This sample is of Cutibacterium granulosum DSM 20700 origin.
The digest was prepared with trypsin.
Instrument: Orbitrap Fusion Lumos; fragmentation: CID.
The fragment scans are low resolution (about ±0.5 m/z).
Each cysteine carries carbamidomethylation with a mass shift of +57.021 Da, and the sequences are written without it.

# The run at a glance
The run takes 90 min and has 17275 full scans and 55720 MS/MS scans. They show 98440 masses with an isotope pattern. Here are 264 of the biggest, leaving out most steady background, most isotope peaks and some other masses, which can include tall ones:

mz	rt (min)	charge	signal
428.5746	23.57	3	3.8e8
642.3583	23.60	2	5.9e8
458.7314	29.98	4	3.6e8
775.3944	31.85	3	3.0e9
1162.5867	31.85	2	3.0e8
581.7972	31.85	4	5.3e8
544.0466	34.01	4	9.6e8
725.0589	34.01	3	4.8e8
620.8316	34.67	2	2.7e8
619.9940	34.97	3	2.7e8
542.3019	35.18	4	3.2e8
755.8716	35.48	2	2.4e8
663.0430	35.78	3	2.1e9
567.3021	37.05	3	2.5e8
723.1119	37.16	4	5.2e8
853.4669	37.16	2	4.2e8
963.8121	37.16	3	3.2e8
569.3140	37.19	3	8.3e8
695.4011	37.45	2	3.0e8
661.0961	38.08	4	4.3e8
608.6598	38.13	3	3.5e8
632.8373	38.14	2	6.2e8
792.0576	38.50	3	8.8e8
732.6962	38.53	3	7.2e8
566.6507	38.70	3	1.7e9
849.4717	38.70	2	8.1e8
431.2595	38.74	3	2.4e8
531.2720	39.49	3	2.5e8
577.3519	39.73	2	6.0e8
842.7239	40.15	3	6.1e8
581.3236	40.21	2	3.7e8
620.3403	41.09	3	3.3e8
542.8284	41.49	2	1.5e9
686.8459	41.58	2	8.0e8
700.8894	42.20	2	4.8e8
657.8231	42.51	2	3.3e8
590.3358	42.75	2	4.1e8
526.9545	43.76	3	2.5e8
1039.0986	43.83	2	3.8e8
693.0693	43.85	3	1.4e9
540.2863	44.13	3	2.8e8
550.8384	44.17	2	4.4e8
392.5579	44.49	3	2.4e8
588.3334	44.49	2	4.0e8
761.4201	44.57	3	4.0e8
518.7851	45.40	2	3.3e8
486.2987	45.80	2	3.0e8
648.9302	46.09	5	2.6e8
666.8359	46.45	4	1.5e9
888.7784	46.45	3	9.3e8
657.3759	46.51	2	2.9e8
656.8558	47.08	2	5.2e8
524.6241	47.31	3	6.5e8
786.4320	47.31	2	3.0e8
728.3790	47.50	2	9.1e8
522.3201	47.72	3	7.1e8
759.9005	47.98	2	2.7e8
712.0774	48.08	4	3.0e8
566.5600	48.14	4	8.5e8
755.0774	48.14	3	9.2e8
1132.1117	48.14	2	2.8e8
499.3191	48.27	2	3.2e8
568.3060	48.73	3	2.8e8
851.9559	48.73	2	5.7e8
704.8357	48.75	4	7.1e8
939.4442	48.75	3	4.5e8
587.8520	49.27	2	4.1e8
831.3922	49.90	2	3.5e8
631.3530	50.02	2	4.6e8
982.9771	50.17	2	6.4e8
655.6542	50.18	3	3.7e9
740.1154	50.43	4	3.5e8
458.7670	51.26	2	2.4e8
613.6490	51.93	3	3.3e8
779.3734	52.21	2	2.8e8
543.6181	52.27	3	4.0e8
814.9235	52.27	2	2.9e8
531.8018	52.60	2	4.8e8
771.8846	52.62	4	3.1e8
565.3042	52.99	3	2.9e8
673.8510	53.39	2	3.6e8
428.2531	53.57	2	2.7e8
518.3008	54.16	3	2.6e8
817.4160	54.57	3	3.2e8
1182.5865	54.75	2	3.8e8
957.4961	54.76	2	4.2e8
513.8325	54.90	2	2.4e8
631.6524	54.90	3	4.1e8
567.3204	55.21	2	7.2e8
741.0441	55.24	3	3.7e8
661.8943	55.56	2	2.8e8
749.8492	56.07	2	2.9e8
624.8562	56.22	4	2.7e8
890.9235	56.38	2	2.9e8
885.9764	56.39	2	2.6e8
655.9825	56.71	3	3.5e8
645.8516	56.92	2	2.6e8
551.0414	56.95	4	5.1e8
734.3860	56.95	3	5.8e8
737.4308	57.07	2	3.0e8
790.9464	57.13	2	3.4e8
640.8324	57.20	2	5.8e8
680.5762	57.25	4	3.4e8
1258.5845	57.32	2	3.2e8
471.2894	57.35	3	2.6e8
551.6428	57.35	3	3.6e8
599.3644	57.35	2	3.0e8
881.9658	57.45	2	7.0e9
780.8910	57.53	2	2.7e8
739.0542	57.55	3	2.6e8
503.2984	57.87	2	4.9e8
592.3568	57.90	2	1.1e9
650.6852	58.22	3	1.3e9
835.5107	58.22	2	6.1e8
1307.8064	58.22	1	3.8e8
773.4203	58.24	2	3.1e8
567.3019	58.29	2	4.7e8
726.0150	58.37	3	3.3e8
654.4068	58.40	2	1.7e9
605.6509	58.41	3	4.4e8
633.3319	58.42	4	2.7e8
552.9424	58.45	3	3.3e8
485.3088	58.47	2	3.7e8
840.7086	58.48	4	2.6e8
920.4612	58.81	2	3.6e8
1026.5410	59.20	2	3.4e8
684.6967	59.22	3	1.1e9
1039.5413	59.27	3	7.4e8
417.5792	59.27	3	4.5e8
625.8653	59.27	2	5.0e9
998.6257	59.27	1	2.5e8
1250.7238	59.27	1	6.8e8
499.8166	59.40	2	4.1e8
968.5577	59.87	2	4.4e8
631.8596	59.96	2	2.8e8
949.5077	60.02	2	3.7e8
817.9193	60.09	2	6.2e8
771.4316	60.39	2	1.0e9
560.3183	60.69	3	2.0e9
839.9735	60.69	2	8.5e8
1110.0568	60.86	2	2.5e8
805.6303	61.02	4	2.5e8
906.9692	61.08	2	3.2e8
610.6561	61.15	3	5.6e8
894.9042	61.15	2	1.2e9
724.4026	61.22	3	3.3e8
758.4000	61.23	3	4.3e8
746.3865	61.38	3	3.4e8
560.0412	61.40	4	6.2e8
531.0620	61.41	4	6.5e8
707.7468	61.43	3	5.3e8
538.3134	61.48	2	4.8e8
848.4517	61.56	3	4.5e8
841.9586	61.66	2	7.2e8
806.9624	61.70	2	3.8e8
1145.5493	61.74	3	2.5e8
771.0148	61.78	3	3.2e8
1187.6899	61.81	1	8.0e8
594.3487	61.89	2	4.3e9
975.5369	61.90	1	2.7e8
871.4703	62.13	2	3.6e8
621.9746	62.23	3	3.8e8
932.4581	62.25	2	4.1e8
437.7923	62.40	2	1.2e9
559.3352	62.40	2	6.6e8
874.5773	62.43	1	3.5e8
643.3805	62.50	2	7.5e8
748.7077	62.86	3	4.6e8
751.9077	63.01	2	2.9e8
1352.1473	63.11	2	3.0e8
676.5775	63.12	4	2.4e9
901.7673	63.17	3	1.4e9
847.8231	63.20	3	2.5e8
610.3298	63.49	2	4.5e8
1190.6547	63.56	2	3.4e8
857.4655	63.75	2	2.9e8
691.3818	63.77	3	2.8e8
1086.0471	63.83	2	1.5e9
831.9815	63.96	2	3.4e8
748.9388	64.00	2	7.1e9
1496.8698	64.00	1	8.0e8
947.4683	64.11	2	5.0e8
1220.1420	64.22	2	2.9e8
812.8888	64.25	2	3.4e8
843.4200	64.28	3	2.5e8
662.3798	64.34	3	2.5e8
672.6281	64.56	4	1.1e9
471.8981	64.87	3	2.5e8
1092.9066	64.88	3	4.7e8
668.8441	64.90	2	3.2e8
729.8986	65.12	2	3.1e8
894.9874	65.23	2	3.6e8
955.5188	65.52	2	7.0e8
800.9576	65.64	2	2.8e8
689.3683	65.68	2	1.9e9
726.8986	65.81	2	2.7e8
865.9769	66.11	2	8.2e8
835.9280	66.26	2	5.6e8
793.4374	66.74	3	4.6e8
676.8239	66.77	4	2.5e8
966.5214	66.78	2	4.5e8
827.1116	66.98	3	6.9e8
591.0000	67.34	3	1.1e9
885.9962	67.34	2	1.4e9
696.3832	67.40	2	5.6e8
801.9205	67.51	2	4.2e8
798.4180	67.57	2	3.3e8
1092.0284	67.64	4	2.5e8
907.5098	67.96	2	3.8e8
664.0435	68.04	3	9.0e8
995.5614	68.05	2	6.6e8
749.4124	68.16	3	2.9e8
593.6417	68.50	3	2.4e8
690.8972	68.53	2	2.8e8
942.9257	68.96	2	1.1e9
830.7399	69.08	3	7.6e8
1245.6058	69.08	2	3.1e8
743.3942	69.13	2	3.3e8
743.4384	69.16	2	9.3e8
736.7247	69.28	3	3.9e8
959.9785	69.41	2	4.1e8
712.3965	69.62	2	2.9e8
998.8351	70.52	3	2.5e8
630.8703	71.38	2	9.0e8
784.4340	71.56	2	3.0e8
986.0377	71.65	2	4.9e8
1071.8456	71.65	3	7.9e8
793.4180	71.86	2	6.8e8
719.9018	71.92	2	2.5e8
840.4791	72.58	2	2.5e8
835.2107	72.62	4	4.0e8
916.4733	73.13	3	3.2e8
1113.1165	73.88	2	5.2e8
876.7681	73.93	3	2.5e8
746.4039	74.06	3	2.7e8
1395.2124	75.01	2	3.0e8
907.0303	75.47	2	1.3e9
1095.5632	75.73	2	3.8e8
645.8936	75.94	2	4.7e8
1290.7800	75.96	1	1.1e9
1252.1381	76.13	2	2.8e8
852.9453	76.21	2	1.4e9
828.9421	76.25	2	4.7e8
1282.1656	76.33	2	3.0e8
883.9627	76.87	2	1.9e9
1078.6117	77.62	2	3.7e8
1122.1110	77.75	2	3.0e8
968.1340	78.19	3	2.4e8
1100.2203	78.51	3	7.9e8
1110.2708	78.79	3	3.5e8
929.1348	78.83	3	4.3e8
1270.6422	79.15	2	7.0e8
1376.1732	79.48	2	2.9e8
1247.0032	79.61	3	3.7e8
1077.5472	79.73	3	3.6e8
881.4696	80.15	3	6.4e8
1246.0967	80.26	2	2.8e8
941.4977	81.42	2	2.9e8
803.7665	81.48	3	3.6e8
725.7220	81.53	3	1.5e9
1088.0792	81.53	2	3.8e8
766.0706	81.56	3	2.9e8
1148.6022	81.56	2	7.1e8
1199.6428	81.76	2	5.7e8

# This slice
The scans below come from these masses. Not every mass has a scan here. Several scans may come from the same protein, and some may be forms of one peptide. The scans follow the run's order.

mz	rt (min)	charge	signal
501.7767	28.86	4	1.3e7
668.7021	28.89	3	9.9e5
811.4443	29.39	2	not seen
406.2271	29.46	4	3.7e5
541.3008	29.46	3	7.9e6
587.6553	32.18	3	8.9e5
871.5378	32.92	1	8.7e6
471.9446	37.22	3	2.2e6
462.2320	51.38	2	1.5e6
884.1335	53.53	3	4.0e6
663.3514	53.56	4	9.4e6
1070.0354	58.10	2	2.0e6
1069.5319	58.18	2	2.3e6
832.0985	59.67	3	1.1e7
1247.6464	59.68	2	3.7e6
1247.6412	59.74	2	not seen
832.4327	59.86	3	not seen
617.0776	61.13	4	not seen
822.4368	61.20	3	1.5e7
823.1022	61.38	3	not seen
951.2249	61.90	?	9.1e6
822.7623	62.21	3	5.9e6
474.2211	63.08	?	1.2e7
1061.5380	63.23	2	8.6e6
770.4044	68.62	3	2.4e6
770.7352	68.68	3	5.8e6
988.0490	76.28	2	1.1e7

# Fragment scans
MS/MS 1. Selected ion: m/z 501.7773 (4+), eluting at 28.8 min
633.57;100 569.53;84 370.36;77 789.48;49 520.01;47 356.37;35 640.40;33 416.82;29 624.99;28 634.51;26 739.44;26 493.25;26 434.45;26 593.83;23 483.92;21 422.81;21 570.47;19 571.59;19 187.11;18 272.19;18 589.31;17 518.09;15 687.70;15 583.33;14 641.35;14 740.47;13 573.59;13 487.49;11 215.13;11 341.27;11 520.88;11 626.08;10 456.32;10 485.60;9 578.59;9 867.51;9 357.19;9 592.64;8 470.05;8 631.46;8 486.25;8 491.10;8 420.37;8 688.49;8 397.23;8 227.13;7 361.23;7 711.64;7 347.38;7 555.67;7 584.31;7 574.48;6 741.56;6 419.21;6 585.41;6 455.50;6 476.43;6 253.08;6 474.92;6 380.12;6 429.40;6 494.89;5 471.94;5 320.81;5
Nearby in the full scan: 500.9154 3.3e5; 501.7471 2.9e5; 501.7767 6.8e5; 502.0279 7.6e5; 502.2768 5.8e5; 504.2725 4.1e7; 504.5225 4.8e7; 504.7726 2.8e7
Ion assignments:
mz,ion
272.19,y2
520.01,y8^2+
569.53,y9^2+
633.57,y10^2+
422.81,y10^3+
711.64,y12^2+
583.33,b5
640.40,b6
320.81,b6^2+
739.44,b7
370.36,b7^2+
867.51,b8
434.45,b8^2+
483.92,b9^2+
578.59,b15^3+
227.13,b2-NH3
584.31,b5 isotope
641.35,b6 isotope
740.47,b7 isotope
Peptide call: SRLPEGVQVVCHIKEPR
Confidence in the match: confident, 99%
Source protein: Precorrin-8X methylmutase (cobH, U1F8L2)

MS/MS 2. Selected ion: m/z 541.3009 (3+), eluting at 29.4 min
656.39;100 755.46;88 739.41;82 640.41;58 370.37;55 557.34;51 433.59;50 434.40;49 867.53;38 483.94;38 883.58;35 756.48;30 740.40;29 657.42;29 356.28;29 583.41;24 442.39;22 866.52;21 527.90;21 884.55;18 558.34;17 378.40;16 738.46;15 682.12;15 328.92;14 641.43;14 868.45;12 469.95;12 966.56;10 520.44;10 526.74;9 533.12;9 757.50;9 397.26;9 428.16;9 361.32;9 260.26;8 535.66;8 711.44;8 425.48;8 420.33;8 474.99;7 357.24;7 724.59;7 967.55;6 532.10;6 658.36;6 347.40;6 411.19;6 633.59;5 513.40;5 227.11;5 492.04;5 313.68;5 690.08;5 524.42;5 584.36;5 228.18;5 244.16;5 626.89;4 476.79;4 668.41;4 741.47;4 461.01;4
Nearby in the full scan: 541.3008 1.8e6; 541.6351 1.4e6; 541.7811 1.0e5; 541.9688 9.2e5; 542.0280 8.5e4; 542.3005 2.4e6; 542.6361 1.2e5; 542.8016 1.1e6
Against scan 1, the neutral mass is about 382.20 Da lighter. Shared peaks include that scan's b5, b6, b7, b7^2+, b8 and b9^2+. Moved by the same mass, divided by the ion's charge: scan 1's y9^2+ to 378.40 (y6^2+ here), y10^2+ to 442.39 (y7^2+ here), y12^2+ to 520.44 (y9^2+ here).
Ion assignments:
mz,ion
260.26,y2
397.26,y3
557.34,y4
656.39,y5
755.46,y6
378.40,y6^2+
883.58,y7
442.39,y7^2+
492.04,y8^2+
520.44,y9^2+
633.59,y11^2+
690.08,y12^2+
244.16,b2
583.41,b5
640.41,b6
739.41,b7
370.37,b7^2+
867.53,b8
966.56,b9
483.94,b9^2+
682.12,b12^2+
866.52,y7-NH3
361.32,b7-H2O^2+
524.42,b10-H2O^2+
738.46,b13^2+ or y6-NH3
535.66,precursor-H2O^3+
558.34,y4 isotope
584.36,b5 isotope
641.43,b6 isotope
657.42,y5 isotope
740.40,b7 isotope
756.48,y6 isotope
868.45,b8 isotope
884.55,y7 isotope
967.55,b9 isotope
Peptide call: SRLPEGVQVVCHIK
Confidence in the match: confident, 99%
Source protein: Precorrin-8X methylmutase (cobH, U1F8L2)

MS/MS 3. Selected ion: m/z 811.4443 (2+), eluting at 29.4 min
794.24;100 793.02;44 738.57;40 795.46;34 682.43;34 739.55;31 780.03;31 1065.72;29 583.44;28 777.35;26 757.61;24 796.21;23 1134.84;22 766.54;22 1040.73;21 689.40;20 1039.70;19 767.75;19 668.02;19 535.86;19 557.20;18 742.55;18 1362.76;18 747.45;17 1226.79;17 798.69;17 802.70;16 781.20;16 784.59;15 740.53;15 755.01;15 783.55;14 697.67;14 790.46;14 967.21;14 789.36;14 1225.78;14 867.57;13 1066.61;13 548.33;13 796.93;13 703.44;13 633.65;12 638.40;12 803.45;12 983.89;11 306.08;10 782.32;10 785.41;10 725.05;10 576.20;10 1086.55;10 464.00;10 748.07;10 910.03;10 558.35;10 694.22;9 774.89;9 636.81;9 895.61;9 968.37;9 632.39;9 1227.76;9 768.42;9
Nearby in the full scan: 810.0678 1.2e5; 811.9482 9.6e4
Same neutral mass as scan 2, at another charge and at about the same time. Shared peaks include scan 2's b5, b8 and y11^2+.
Ion assignments:
mz,ion
1039.70,y9
633.65,y11^2+
583.44,b5
867.57,b8
1065.72,b10
1225.78,b11
1362.76,b12
638.40,y5-H2O
738.57,b13^2+ or y6-NH3
802.70,precursor-H2O^2+
1066.61,b10 isotope
Peptide call: SRLPEGVQVVCHIK
Confidence in the match: confident, 99%
Source protein: Precorrin-8X methylmutase (cobH, U1F8L2)

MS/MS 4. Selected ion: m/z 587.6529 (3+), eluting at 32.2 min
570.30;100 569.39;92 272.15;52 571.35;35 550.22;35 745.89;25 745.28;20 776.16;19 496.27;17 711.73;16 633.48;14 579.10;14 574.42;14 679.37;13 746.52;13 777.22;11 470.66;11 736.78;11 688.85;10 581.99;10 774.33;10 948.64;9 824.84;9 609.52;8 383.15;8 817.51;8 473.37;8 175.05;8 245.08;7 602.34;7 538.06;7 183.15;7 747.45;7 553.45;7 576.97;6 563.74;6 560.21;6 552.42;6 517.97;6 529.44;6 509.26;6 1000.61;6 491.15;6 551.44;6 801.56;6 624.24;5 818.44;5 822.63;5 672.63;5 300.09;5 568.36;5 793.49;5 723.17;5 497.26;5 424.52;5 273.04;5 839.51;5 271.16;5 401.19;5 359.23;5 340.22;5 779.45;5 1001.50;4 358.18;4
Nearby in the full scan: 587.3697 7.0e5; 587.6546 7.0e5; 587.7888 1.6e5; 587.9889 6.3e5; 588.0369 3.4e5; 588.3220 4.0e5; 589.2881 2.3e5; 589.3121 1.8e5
Compared with scan 1, this peptide measures about 243.14 Da lighter. Recurring here: scan 1's y2, y9^2+, y10^2+ and y12^2+. Shifted by that mass: that scan's b5 to 340.22 (b3 here), b7 to 496.27 (b5 here).
Ion assignments:
mz,ion
175.05,y1
272.15,y2
401.19,y3
529.44,y4
779.45,y6
470.66,y7^2+
569.39,y9^2+
633.48,y10^2+
711.73,y12^2+
776.16,y13^2+
824.84,y14^2+
550.22,y14^3+
340.22,b3
496.27,b5
822.63,b8
745.89,b13^2+
383.15,y3-H2O
183.15,a2
736.78,b13-H2O^2+ or b13-NH3^2+
581.99,precursor-H2O^3+
497.26,b5 isotope
Peptide call: LPEGVQVVCHIKEPR
Confidence in the match: confident, 99%
Source protein: Precorrin-8X methylmutase (cobH, U1F8L2)

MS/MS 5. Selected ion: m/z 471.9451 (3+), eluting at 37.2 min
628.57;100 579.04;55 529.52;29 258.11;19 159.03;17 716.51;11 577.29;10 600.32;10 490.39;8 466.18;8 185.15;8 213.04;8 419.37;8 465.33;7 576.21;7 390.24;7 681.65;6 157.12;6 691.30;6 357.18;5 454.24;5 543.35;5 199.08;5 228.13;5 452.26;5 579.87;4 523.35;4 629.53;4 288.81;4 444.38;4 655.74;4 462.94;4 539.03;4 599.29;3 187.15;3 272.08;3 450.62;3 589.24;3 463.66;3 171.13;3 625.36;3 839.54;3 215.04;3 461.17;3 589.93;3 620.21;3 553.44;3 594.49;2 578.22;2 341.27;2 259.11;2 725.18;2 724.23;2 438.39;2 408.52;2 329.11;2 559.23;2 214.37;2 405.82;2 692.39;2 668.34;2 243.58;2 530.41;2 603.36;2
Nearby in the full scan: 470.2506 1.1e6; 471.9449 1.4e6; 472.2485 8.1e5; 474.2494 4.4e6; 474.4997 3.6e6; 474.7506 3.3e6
Ion assignments:
mz,ion
444.38,y3
543.35,y4
600.32,y5
628.57,y11^2+
272.08,b2
Peptide call: RDQLDALGVRIR via the M+2 peak
Confidence in the match: fairly confident, 95%
Source protein: Undecaprenyl pyrophosphate synthase (H641_00150, U1GK99)

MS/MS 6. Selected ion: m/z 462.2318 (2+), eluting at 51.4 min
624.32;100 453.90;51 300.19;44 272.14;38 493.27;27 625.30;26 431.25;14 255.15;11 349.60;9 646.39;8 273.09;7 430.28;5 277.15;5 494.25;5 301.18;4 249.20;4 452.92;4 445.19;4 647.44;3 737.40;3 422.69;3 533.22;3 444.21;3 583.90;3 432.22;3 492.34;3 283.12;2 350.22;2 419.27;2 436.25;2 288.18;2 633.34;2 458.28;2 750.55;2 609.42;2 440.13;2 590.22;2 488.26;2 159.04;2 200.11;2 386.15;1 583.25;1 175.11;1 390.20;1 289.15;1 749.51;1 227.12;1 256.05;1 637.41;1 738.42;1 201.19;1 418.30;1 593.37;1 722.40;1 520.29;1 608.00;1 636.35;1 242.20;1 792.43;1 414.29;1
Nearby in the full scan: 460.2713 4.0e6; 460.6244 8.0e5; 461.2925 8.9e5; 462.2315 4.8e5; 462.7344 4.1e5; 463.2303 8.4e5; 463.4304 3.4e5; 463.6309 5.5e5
Ion assignments:
mz,ion
493.27,y4
624.32,y5
737.40,y6
300.19,b2
431.25,b3
419.27,y3-NH3
283.12,b2-NH3
272.14,a2
432.22,b3 isotope
494.25,y4 isotope
625.30,y5 isotope
738.42,y6 isotope
Peptide call: WLMGFNR
Confidence in the match: confident, 99%
Source protein: Undecaprenyl pyrophosphate synthase (H641_00150, U1GK99)

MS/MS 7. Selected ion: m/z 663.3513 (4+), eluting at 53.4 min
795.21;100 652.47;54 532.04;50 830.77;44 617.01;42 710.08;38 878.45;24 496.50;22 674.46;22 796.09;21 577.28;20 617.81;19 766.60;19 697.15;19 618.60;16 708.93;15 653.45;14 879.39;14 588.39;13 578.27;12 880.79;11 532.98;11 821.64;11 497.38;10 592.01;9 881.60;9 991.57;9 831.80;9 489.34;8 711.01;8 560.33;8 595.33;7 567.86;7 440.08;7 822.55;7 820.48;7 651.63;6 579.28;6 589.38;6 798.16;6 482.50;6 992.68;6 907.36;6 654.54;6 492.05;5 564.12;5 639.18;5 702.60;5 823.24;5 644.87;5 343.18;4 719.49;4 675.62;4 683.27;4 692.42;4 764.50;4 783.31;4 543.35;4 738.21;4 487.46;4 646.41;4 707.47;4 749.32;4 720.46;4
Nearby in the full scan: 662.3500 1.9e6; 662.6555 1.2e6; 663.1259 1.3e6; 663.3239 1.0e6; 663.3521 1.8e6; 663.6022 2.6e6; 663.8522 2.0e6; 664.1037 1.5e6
Ion assignments:
mz,ion
617.01,y11^2+
652.47,y12^2+
708.93,y13^2+
766.60,y14^2+
795.21,y15^2+
830.77,y16^2+
592.01,y17^3+
595.33,b6
878.45,b9
991.57,b10
496.50,b10^2+
532.04,b11^2+
674.46,b14^2+
821.64,y16-H2O^2+
577.28,b6-H2O
692.42,b7-H2O
710.08,b15^2+ or y21^3+
879.39,b9 isotope
992.68,b10 isotope
Peptide call: MIHAAADPAIAGDIAFTPGVVEATRR
Confidence in the match: fairly confident, 90%
Source protein: Precorrin-8X methylmutase (cobH, U1F8L2)

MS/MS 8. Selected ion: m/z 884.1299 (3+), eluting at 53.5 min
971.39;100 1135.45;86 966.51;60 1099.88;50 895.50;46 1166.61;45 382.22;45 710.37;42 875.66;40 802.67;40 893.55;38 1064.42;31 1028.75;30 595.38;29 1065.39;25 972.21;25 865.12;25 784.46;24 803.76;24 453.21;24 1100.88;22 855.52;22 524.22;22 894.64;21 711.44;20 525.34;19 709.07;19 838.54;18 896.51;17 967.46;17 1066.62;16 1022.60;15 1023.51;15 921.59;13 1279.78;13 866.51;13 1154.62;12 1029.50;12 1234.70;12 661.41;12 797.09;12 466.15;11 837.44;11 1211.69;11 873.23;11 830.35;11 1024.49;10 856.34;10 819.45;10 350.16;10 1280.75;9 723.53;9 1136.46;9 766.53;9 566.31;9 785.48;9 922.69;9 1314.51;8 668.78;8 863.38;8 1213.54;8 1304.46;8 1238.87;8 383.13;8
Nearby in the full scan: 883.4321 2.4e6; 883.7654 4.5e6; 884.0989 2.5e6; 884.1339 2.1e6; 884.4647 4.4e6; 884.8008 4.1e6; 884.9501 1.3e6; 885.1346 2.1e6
Same neutral mass as scan 7, in a different charge state and at about the same time. Recurring here: that scan's b6, y13^2+ and y14^2+.
Ion assignments:
mz,ion
709.07,y13^2+
766.53,y14^2+
971.39,y19^2+
1028.75,y20^2+
1064.42,y21^2+
1099.88,y22^2+
1135.45,y23^2+
382.22,b3
453.21,b4
524.22,b5
595.38,b6
710.37,b7
1234.70,b13
1238.87,b25^2+
830.35,y16^2+ or y7
383.13,b3 isotope
711.44,b7 isotope
Peptide call: MIHAAADPAIAGDIAFTPGVVEATRR
Confidence in the match: fairly confident, 90%
Source protein: Precorrin-8X methylmutase (cobH, U1F8L2)

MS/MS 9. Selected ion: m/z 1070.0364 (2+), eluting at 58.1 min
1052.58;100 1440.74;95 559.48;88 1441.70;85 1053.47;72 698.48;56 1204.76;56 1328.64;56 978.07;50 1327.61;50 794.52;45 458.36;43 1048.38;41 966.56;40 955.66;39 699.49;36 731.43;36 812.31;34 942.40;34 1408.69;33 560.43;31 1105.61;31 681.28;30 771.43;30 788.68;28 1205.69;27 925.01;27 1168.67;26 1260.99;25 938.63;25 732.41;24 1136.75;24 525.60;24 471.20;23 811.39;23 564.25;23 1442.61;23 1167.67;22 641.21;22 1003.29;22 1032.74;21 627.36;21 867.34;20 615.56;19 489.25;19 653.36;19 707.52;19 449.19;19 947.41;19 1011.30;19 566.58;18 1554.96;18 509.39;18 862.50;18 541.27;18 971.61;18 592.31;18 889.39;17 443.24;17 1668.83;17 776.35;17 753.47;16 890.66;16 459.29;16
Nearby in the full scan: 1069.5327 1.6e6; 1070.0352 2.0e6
Ion assignments:
mz,ion
458.36,y4
559.48,y5
731.43,y7
1052.58,y10
1167.67,y11
1327.61,y12
1440.74,y13
942.40,y18^2+
471.20,b6
698.48,b8
811.39,b9
971.61,b10
794.52,b9-NH3
443.24,a6
459.29,y4 isotope
560.43,y5 isotope
1053.47,y10 isotope
1441.70,y13 isotope
Peptide call: ALASGANILCDSSM(+15.99)TATGIIR via the M+1 peak
Confidence in the match: tentative, 55%
Other candidates: ALASGAN(+0.98)ILCDSSM(+15.99)TATGIIR (tentative, 40%)
Either deamidation, or the instrument picked a heavier isotope.
Source protein: Precorrin-8X methylmutase (cobH, U1F8L2)

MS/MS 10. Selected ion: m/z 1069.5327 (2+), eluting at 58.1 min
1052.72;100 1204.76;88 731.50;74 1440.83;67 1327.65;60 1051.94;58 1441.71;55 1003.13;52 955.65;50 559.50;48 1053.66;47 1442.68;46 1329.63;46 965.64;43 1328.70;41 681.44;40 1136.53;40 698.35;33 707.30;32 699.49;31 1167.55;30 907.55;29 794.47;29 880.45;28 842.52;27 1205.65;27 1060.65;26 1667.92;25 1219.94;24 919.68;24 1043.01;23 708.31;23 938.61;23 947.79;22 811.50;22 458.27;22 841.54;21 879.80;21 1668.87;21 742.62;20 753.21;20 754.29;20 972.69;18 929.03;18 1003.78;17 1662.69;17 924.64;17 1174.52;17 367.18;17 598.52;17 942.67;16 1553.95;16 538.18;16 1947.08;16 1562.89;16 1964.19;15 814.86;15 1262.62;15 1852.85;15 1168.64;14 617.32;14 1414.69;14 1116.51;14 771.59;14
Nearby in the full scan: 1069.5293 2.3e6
Ion assignments:
mz,ion
458.27,y4
559.50,y5
731.50,y7
965.64,y9
1052.72,y10
1167.55,y11
1327.65,y12
1440.83,y13
1553.95,y14
1667.92,y15
698.35,b8
811.50,b9
1964.19,b20
681.44,b8-NH3
794.47,b9-NH3
1562.89,b16-NH3
1662.69,b17-H2O
1947.08,b20-NH3
1060.65,precursor-H2O^2+
1053.66,y10 isotope
1168.64,y11 isotope
1328.70,y12 isotope
1441.71,y13 isotope
1668.87,y15 isotope
Peptide call: ALASGANILCDSSM(+15.99)TATGIIR
Confidence in the match: confident, 99%
Source protein: Precorrin-8X methylmutase (cobH, U1F8L2)

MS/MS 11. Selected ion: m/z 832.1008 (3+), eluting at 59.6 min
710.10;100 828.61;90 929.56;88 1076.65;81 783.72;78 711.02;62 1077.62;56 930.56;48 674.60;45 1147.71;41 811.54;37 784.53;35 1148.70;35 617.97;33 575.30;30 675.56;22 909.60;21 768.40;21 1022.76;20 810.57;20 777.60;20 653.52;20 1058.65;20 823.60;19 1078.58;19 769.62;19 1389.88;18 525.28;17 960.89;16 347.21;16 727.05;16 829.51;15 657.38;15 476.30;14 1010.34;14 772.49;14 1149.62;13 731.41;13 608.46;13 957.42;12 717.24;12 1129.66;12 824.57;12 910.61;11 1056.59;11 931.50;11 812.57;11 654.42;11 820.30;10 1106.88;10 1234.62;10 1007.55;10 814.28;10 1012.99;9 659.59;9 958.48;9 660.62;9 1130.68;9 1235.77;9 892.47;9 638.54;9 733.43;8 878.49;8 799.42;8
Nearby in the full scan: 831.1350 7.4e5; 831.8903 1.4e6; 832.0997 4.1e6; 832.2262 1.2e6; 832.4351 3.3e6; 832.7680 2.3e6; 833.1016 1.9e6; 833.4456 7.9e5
Ion assignments:
mz,ion
347.21,y3
476.30,y4
575.30,y5
731.41,y7
828.61,y8
929.56,y9
1076.65,y10
1147.71,y11
717.24,y14^2+
878.49,b9
1234.62,b13
617.97,b13^2+
710.10,b15^2+
783.72,b16^2+
960.89,b20^2+
1010.34,b21^2+
657.38,y6-NH3
810.57,y8-H2O
811.54,y8-NH3
1058.65,y10-H2O
1129.66,y11-H2O
674.60,y6 or b14^2+
812.57,y8-NH3 isotope
829.51,y8 isotope
930.56,y9 isotope
1077.62,y10 isotope
1130.68,y11-H2O isotope
1148.70,y11 isotope
1235.77,b13 isotope
Peptide call: MIHAAADPAIAGDIAFTPGVVEATR
Confidence in the match: confident, 99%
Source protein: Precorrin-8X methylmutase (cobH, U1F8L2)

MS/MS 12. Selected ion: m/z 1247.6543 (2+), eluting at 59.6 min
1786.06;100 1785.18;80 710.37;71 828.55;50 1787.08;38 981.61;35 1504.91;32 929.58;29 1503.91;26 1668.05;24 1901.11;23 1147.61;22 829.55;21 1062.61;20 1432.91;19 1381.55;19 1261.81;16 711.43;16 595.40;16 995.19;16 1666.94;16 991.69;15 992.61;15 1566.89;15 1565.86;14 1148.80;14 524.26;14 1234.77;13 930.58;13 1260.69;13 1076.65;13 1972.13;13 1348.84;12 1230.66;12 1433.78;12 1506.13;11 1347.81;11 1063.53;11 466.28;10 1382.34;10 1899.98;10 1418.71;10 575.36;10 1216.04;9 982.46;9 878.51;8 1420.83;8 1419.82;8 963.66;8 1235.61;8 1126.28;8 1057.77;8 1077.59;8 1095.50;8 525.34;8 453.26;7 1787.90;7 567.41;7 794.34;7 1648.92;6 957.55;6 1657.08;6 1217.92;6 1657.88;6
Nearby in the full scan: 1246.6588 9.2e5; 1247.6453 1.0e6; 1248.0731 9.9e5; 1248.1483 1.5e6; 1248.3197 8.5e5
Same neutral mass as scan 11, in a different charge state and at about the same time. Shared peaks include scan 11's b9, b13, y5, y8, y9, y10 and y11.
Ion assignments:
mz,ion
575.36,y5
828.55,y8
929.58,y9
1076.65,y10
1147.61,y11
1260.69,y12
1432.91,y14
1503.91,y15
1785.18,y18
1899.98,y19
453.26,b4
524.26,b5
595.40,b6
710.37,b7
878.51,b9
991.69,b10
1062.61,b11
1234.77,b13
1347.81,b14
1418.71,b15
1565.86,b16
1666.94,b17
1648.92,b17-H2O
567.41,a6
963.66,a10
711.43,b7 isotope
829.55,y8 isotope
930.58,y9 isotope
1063.53,b11 isotope
1077.59,y10 isotope
1148.80,y11 isotope
1235.61,b13 isotope
1419.82,b15 isotope
1433.78,y14 isotope
1566.89,b16 isotope
1786.06,y18 isotope
Peptide call: MIHAAADPAIAGDIAFTPGVVEATR
Confidence in the match: fairly confident, 90%
Source protein: Precorrin-8X methylmutase (cobH, U1F8L2)

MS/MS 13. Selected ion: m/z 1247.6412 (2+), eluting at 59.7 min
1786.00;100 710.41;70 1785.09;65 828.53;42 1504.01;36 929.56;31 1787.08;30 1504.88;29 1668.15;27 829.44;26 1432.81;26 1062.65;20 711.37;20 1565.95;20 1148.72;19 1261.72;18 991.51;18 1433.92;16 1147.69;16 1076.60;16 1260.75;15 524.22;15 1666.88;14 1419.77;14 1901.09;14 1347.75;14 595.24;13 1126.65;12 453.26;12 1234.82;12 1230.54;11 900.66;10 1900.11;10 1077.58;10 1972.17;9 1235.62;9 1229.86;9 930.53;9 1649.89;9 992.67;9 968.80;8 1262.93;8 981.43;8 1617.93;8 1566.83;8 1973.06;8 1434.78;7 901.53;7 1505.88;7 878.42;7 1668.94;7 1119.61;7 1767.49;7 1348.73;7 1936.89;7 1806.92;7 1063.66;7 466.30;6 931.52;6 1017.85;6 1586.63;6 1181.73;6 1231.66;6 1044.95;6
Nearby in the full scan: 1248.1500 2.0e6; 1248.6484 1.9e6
The same neutral mass as scan 11, at another charge and at about the same time. The peaks in common include scan 11's b9, y8, y9, y10 and y11.
Ion assignments:
mz,ion
828.53,y8
929.56,y9
1076.60,y10
1147.69,y11
1260.75,y12
1432.81,y14
1504.01,y15
1785.09,y18
1900.11,y19
453.26,b4
524.22,b5
595.24,b6
710.41,b7
878.42,b9
991.51,b10
1062.65,b11
1119.61,b12
1347.75,b14
1565.95,b16
1666.88,b17
711.37,b7 isotope
829.44,y8 isotope
930.53,y9 isotope
992.67,b10 isotope
1063.66,b11 isotope
1077.58,y10 isotope
1348.73,b14 isotope
1433.92,y14 isotope
1504.88,y15 isotope
1566.83,b16 isotope
1901.09,y19 isotope
Peptide call: MIHAAADPAIAGDIAFTPGVVEATR
Confidence in the match: confident, 99%
Source protein: Precorrin-8X methylmutase (cobH, U1F8L2)

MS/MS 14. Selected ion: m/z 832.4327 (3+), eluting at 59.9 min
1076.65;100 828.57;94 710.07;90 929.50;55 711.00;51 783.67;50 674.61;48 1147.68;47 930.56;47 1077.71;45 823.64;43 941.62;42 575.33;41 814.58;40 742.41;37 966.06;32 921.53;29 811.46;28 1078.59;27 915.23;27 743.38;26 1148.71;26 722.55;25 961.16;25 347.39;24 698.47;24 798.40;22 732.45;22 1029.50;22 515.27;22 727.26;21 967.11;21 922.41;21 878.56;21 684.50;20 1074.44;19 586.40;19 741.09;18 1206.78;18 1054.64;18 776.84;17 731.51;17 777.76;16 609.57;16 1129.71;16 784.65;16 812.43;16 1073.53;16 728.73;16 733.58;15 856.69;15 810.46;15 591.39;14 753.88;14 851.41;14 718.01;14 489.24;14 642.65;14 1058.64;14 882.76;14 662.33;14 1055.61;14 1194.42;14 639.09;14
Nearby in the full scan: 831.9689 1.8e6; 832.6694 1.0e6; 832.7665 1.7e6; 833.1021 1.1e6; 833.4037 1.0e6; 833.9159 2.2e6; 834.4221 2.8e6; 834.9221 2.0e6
Ion assignments:
mz,ion
347.39,y3
575.33,y5
731.51,y7
828.57,y8
929.50,y9
1076.65,y10
1147.68,y11
878.56,b9
710.07,b15^2+
783.67,b16^2+
882.76,b18^2+
810.46,y8-H2O
811.46,y8-NH3
1058.64,y10-H2O
1129.71,y11-H2O
674.61,b14^2+ or y6
812.43,y8-NH3 isotope
1077.71,y10 isotope
1148.71,y11 isotope
Peptide call: MIHAAADPAIAGDIAFTPGVVEATR via the M+1 peak
Confidence in the match: fairly confident, 90%
Source protein: Precorrin-8X methylmutase (cobH, U1F8L2)

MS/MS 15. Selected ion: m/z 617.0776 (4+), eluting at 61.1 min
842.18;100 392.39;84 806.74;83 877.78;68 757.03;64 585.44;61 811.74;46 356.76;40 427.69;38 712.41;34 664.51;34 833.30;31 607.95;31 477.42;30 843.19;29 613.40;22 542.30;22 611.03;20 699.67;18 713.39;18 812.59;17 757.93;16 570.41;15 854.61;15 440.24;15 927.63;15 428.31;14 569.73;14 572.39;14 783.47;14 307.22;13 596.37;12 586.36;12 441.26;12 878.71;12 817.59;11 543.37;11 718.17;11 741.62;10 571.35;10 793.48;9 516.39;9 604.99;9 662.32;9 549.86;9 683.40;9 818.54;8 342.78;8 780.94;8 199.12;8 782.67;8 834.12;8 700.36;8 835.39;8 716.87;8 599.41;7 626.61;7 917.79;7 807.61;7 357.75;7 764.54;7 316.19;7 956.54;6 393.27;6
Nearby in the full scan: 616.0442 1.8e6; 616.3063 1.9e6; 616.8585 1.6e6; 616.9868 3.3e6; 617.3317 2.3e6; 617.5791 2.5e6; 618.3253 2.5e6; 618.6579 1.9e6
Ion assignments:
mz,ion
572.39,y10^2+
607.95,y11^2+
664.51,y12^2+
757.03,y14^2+
806.74,y15^2+
842.18,y16^2+
877.78,y17^2+
542.30,b6
613.40,b7
307.22,b7^2+
712.41,b8
356.76,b8^2+
783.47,b9
392.39,b9^2+
854.61,b10
477.42,b11^2+
569.73,b13^2+
626.61,b14^2+
662.32,b15^2+
596.37,b7-NH3
782.67,b18-H2O^2+
585.44,y17^3+ or a7
543.37,b6 isotope
713.39,b8 isotope
Peptide call: RGGSAIAVAAVNAIASTAELTNDHR
Confidence in the match: confident, 99%
Source protein: Precorrin-8X methylmutase (cobH, U1F8L2)

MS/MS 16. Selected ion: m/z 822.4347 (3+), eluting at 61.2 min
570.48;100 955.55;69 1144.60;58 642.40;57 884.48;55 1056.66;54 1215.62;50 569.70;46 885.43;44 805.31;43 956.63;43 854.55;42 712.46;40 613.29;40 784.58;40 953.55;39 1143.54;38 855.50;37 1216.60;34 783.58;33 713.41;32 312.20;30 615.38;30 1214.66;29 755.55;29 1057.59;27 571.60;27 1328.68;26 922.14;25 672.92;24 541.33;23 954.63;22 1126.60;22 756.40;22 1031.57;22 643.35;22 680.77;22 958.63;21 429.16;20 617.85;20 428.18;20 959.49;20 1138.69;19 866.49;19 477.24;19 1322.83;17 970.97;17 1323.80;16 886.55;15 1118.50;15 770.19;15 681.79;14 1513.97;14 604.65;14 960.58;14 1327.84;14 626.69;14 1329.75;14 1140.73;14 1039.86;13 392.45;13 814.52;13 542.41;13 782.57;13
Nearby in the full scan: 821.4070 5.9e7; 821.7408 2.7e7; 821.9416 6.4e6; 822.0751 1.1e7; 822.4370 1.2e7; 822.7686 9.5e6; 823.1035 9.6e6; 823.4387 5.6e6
The same neutral mass as scan 15, at another charge and at about the same time. The peaks in common include scan 15's b7, b8, b9, b9^2+, b10, b13^2+ and b14^2+.
Ion assignments:
mz,ion
312.20,y2
541.33,y4
642.40,y5
884.48,y7
955.55,y8
1056.66,y9
1143.54,y10
1214.66,y11
1327.84,y12
429.16,b5
613.29,b7
712.46,b8
783.58,b9
392.45,b9^2+
854.55,b10
953.55,b11
1138.69,b13
569.70,b13^2+
626.69,b14^2+
1322.83,b15
866.49,y7-H2O
782.57,b18-H2O^2+
755.55,y6 or a9
1126.60,y23^2+ or y10-NH3
643.35,y5 isotope
954.63,b11 isotope
956.63,y8 isotope
1057.59,y9 isotope
1323.80,b15 isotope
Peptide call: RGGSAIAVAAVNAIASTAELTNDHR
Confidence in the match: confident, 99%
Source protein: Precorrin-8X methylmutase (cobH, U1F8L2)

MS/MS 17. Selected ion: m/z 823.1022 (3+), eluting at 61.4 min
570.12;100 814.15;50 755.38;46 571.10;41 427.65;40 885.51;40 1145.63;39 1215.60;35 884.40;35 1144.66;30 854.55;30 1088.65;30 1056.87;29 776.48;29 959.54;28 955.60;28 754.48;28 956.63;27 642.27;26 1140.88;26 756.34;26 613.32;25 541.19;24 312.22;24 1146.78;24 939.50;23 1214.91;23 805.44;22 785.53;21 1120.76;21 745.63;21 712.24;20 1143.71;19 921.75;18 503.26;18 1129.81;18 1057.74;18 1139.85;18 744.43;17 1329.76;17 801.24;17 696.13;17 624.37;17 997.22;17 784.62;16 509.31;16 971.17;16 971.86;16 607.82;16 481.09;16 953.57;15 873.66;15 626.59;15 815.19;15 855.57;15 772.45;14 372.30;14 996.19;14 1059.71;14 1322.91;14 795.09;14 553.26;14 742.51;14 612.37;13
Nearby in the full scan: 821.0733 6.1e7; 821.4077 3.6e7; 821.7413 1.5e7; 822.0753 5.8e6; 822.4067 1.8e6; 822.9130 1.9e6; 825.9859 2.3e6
Ion assignments:
mz,ion
312.22,y2
541.19,y4
642.27,y5
755.38,y6
884.40,y7
955.60,y8
607.82,y11^2+
613.32,b7
854.55,b10
427.65,b10^2+
953.57,b11
570.12,b13^2+
626.59,b14^2+
1322.91,b15
756.34,y6 isotope
855.57,b10 isotope
Peptide call: RGGSAIAVAAVNAIASTAELTNDHR via the M+2 peak
Confidence in the match: fairly confident, 95%
Source protein: Precorrin-8X methylmutase (cobH, U1F8L2)

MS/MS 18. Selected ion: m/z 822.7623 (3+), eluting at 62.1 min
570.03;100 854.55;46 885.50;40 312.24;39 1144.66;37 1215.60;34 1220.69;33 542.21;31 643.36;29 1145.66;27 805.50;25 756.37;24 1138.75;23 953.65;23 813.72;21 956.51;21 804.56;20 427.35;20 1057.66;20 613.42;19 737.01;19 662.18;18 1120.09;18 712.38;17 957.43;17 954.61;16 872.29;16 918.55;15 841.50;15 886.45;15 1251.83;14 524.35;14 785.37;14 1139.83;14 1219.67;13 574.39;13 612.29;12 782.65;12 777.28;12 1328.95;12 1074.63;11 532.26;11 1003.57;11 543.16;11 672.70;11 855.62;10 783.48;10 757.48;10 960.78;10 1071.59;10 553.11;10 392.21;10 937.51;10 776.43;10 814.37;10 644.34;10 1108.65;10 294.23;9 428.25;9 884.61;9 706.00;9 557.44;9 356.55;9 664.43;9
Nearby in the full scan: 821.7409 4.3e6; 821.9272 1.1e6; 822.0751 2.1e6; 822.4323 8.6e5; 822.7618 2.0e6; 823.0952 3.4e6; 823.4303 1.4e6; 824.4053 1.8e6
Relative to scan 16, this peptide measures about 0.98 Da heavier. The peaks in common include scan 16's b7, b8, b9^2+, b10, b11, b13, b13^2+ and y2.
Ion assignments:
mz,ion
312.24,y2
427.35,y3
542.21,y4
643.36,y5
756.37,y6
885.50,y7
956.51,y8
1057.66,y9
1144.66,y10
1215.60,y11
613.42,b7
712.38,b8
392.21,b9^2+
854.55,b10
953.65,b11
1138.75,b13
570.03,b13^2+
1251.83,b14
662.18,b15^2+
294.23,y2-H2O
782.65,b18-H2O^2+
524.35,b6-H2O or y4-H2O
543.16,y4 isotope
644.34,y5 isotope
855.62,b10 isotope
886.45,y7 isotope
954.61,b11 isotope
1139.83,b13 isotope
1145.66,y10 isotope
Peptide call: RGGSAIAVAAVNAIASTAELTN(+0.98)DHR
Confidence in the match: fairly confident, 85%
Other candidates: RGGSAIAVAAVNAIASTAELTNDHR(+0.98) (doubtful, 10%)
The fragments leave the site open.
Source protein: Precorrin-8X methylmutase (cobH, U1F8L2)

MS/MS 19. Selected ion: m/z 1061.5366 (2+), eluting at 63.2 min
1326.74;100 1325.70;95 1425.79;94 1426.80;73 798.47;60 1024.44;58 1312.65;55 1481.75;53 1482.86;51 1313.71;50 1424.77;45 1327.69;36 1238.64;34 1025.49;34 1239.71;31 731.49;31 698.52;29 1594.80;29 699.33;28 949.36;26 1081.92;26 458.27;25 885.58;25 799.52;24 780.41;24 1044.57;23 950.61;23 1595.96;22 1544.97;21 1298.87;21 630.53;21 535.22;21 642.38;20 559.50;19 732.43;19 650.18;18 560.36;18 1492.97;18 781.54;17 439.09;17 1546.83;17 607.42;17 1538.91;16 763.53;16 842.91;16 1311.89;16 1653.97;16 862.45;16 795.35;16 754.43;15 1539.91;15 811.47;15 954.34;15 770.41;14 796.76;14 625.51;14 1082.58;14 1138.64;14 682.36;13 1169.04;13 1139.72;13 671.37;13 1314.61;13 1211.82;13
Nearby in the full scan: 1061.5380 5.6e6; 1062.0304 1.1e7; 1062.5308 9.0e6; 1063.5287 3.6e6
Compared with scan 10, the neutral mass is about 15.99 Da lighter. Recurring here: scan 10's b8, b9, y4, y5 and y7. Moved by the same mass: that scan's y9 to 949.36, y13 to 1424.77.
Ion assignments:
mz,ion
458.27,y4
559.50,y5
630.53,y6
731.49,y7
862.45,y8
949.36,y9
1424.77,y13
698.52,b8
811.47,b9
1546.83,b16-NH3
732.43,y7 isotope
Peptide call: ALASGANILCDSSMTATGIIR
Confidence in the match: fairly confident, 90%
Source protein: Precorrin-8X methylmutase (cobH, U1F8L2)

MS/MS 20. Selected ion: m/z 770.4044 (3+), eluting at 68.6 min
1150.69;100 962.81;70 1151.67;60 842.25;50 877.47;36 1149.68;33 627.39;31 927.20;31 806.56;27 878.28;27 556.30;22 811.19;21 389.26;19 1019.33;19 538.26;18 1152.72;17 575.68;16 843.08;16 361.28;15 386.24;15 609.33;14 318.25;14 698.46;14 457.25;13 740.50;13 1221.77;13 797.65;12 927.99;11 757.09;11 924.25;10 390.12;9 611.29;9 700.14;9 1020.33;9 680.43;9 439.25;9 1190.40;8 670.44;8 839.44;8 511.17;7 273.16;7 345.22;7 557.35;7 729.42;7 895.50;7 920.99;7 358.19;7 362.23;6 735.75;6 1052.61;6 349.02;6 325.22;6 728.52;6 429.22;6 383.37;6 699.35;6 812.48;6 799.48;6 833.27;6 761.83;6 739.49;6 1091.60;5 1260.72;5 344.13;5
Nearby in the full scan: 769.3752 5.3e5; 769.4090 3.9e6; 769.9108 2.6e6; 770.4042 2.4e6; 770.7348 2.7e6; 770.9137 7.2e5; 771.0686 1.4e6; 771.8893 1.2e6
Compared with scan 15, the neutral mass is about 156.09 Da lighter. Shared peaks include scan 15's y14^2+, y15^2+, y16^2+ and y17^2+. Moved by the same mass: scan 15's b6 to 386.24 (b5 here), b7 to 457.25 (b6 here), b8 to 556.30 (b7 here), b10 to 698.46 (b9 here).
Ion assignments:
mz,ion
700.14,y13^2+
757.09,y14^2+
806.56,y15^2+
842.25,y16^2+
877.47,y17^2+
927.20,y18^2+
962.81,y19^2+
1019.33,y20^2+
273.16,b4
386.24,b5
457.25,b6
556.30,b7
698.46,b9
439.25,b6-H2O
609.33,b8-H2O
680.43,b9-H2O
670.44,a9
538.26,y15^3+ or b7-H2O
627.39,b8 or b15^2+
797.65,y15-H2O^2+ or b10
557.35,b7 isotope
699.35,b9 isotope
Peptide call: GGSAIAVAAVNAIASTAELTNDHR
Confidence in the match: fairly confident, 90%
Source protein: Precorrin-8X methylmutase (cobH, U1F8L2)

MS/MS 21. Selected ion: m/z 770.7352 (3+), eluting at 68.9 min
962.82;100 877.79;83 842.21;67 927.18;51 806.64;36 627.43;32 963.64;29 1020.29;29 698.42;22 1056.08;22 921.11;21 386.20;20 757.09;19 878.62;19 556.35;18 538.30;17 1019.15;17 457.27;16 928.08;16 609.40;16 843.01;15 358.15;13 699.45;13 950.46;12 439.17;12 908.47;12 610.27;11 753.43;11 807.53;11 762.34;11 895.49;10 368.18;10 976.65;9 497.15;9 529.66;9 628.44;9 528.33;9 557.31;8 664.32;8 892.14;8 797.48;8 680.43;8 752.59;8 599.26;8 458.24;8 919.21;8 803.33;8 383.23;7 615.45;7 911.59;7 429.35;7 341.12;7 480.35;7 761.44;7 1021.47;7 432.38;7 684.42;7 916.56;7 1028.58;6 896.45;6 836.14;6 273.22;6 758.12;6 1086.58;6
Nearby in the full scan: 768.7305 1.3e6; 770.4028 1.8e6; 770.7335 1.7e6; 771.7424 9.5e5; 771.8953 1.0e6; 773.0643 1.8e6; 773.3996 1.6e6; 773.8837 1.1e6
Ion assignments:
mz,ion
664.32,y12^2+
757.09,y14^2+
806.64,y15^2+
842.21,y16^2+
877.79,y17^2+
927.18,y18^2+
962.82,y19^2+
1019.15,y20^2+
273.22,b4
386.20,b5
457.27,b6
556.35,b7
698.42,b9
797.48,b10
911.59,b11
368.18,b5-H2O
439.17,b6-H2O
609.40,b8-H2O
680.43,b9-H2O
429.35,a6
528.33,a7
538.30,b7-H2O or y15^3+
627.43,b15^2+ or b8
557.31,b7 isotope
699.45,b9 isotope
Peptide call: GGSAIAVAAVNAIASTAELTNDHR via the M+1 peak
Confidence in the match: fairly confident, 90%
Source protein: Precorrin-8X methylmutase (cobH, U1F8L2)

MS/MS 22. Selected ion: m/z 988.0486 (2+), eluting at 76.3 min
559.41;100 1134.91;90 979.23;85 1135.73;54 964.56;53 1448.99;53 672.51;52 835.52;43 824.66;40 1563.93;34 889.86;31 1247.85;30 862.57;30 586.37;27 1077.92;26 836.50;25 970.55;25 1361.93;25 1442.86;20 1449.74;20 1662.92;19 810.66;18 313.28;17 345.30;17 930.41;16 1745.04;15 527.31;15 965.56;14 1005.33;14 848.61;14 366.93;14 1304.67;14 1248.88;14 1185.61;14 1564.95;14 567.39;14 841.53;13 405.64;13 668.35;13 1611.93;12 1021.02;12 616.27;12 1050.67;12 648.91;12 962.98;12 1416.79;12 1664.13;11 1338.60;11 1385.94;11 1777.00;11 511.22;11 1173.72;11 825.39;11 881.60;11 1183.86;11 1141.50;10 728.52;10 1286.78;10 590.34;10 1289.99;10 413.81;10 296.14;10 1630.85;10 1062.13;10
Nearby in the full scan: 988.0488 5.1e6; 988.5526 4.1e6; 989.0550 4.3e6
Ion assignments:
mz,ion
345.30,y3
559.41,y5
672.51,y6
835.52,y7
964.56,y8
1077.92,y9
1134.91,y10
1247.85,y11
1361.93,y12
1448.99,y13
1563.93,y14
1662.92,y15
313.28,b3
527.31,b5
728.52,b7
841.53,b8
1416.79,b13
1630.85,b15
296.14,b3-NH3
824.66,b8-NH3
881.60,b9-NH3
1286.78,b12-NH3
586.37,a6
979.23,precursor-H2O^2+
836.50,y7 isotope
965.56,y8 isotope
1135.73,y10 isotope
1248.88,y11 isotope
1564.95,y14 isotope
Peptide call: QALVDSNLGLEYITLLGR
Confidence in the match: confident, 99%
Source protein: Precorrin-8X methylmutase (cobH, U1F8L2)

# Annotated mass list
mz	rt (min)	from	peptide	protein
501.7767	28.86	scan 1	SRLPEGVQVVCHIKEPR	cobH
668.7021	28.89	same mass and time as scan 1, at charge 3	SRLPEGVQVVCHIKEPR	cobH
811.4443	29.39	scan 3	SRLPEGVQVVCHIK	cobH
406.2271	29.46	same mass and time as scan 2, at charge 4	SRLPEGVQVVCHIK	cobH
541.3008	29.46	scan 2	SRLPEGVQVVCHIK	cobH
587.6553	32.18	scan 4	LPEGVQVVCHIKEPR	cobH
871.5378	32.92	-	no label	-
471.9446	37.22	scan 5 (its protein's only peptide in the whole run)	RDQLDALGVRIR via the M+2 peak	Undecaprenyl pyrophosphate synthase (U1GK99) (rests on one peptide)
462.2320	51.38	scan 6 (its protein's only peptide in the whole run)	WLMGFNR	Undecaprenyl pyrophosphate synthase (U1GK99) (rests on one peptide)
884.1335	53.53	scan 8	MIHAAADPAIAGDIAFTPGVVEATRR	cobH
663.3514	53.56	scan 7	MIHAAADPAIAGDIAFTPGVVEATRR	cobH
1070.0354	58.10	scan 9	ALASGANILCDSSM(+15.99)TATGIIR via the M+1 peak (uncertain)	cobH
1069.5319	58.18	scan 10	ALASGANILCDSSM(+15.99)TATGIIR	cobH
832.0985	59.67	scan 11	MIHAAADPAIAGDIAFTPGVVEATR	cobH
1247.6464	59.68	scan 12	MIHAAADPAIAGDIAFTPGVVEATR	cobH
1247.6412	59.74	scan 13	MIHAAADPAIAGDIAFTPGVVEATR	cobH
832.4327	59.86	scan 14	MIHAAADPAIAGDIAFTPGVVEATR via the M+1 peak	cobH
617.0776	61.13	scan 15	RGGSAIAVAAVNAIASTAELTNDHR	cobH
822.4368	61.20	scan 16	RGGSAIAVAAVNAIASTAELTNDHR	cobH
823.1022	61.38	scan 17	RGGSAIAVAAVNAIASTAELTNDHR via the M+2 peak	cobH
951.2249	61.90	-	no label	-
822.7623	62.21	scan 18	RGGSAIAVAAVNAIASTAELTN(+0.98)DHR (site uncertain)	cobH
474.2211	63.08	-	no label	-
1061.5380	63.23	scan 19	ALASGANILCDSSMTATGIIR	cobH
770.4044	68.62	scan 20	GGSAIAVAAVNAIASTAELTNDHR	cobH
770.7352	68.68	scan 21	GGSAIAVAAVNAIASTAELTNDHR via the M+1 peak	cobH
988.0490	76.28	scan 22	QALVDSNLGLEYITLLGR	cobH

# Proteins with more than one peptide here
- Scans 1, 2, 3, 4, 7, 8, 9, 10, 11, 12, 13, 14, 15, 16, 17, 18, 19, 20, 21 and 22: 9 peptides of Precorrin-8X methylmutase (cobH, U1F8L2). These scans cover residues 38-101 and 173-215 of its 215 residues.
- Scans 5 and 6: 2 peptides of Undecaprenyl pyrophosphate synthase (H641_00150, U1GK99). These scans cover residues 83-89 and 96-107 of its 258 residues.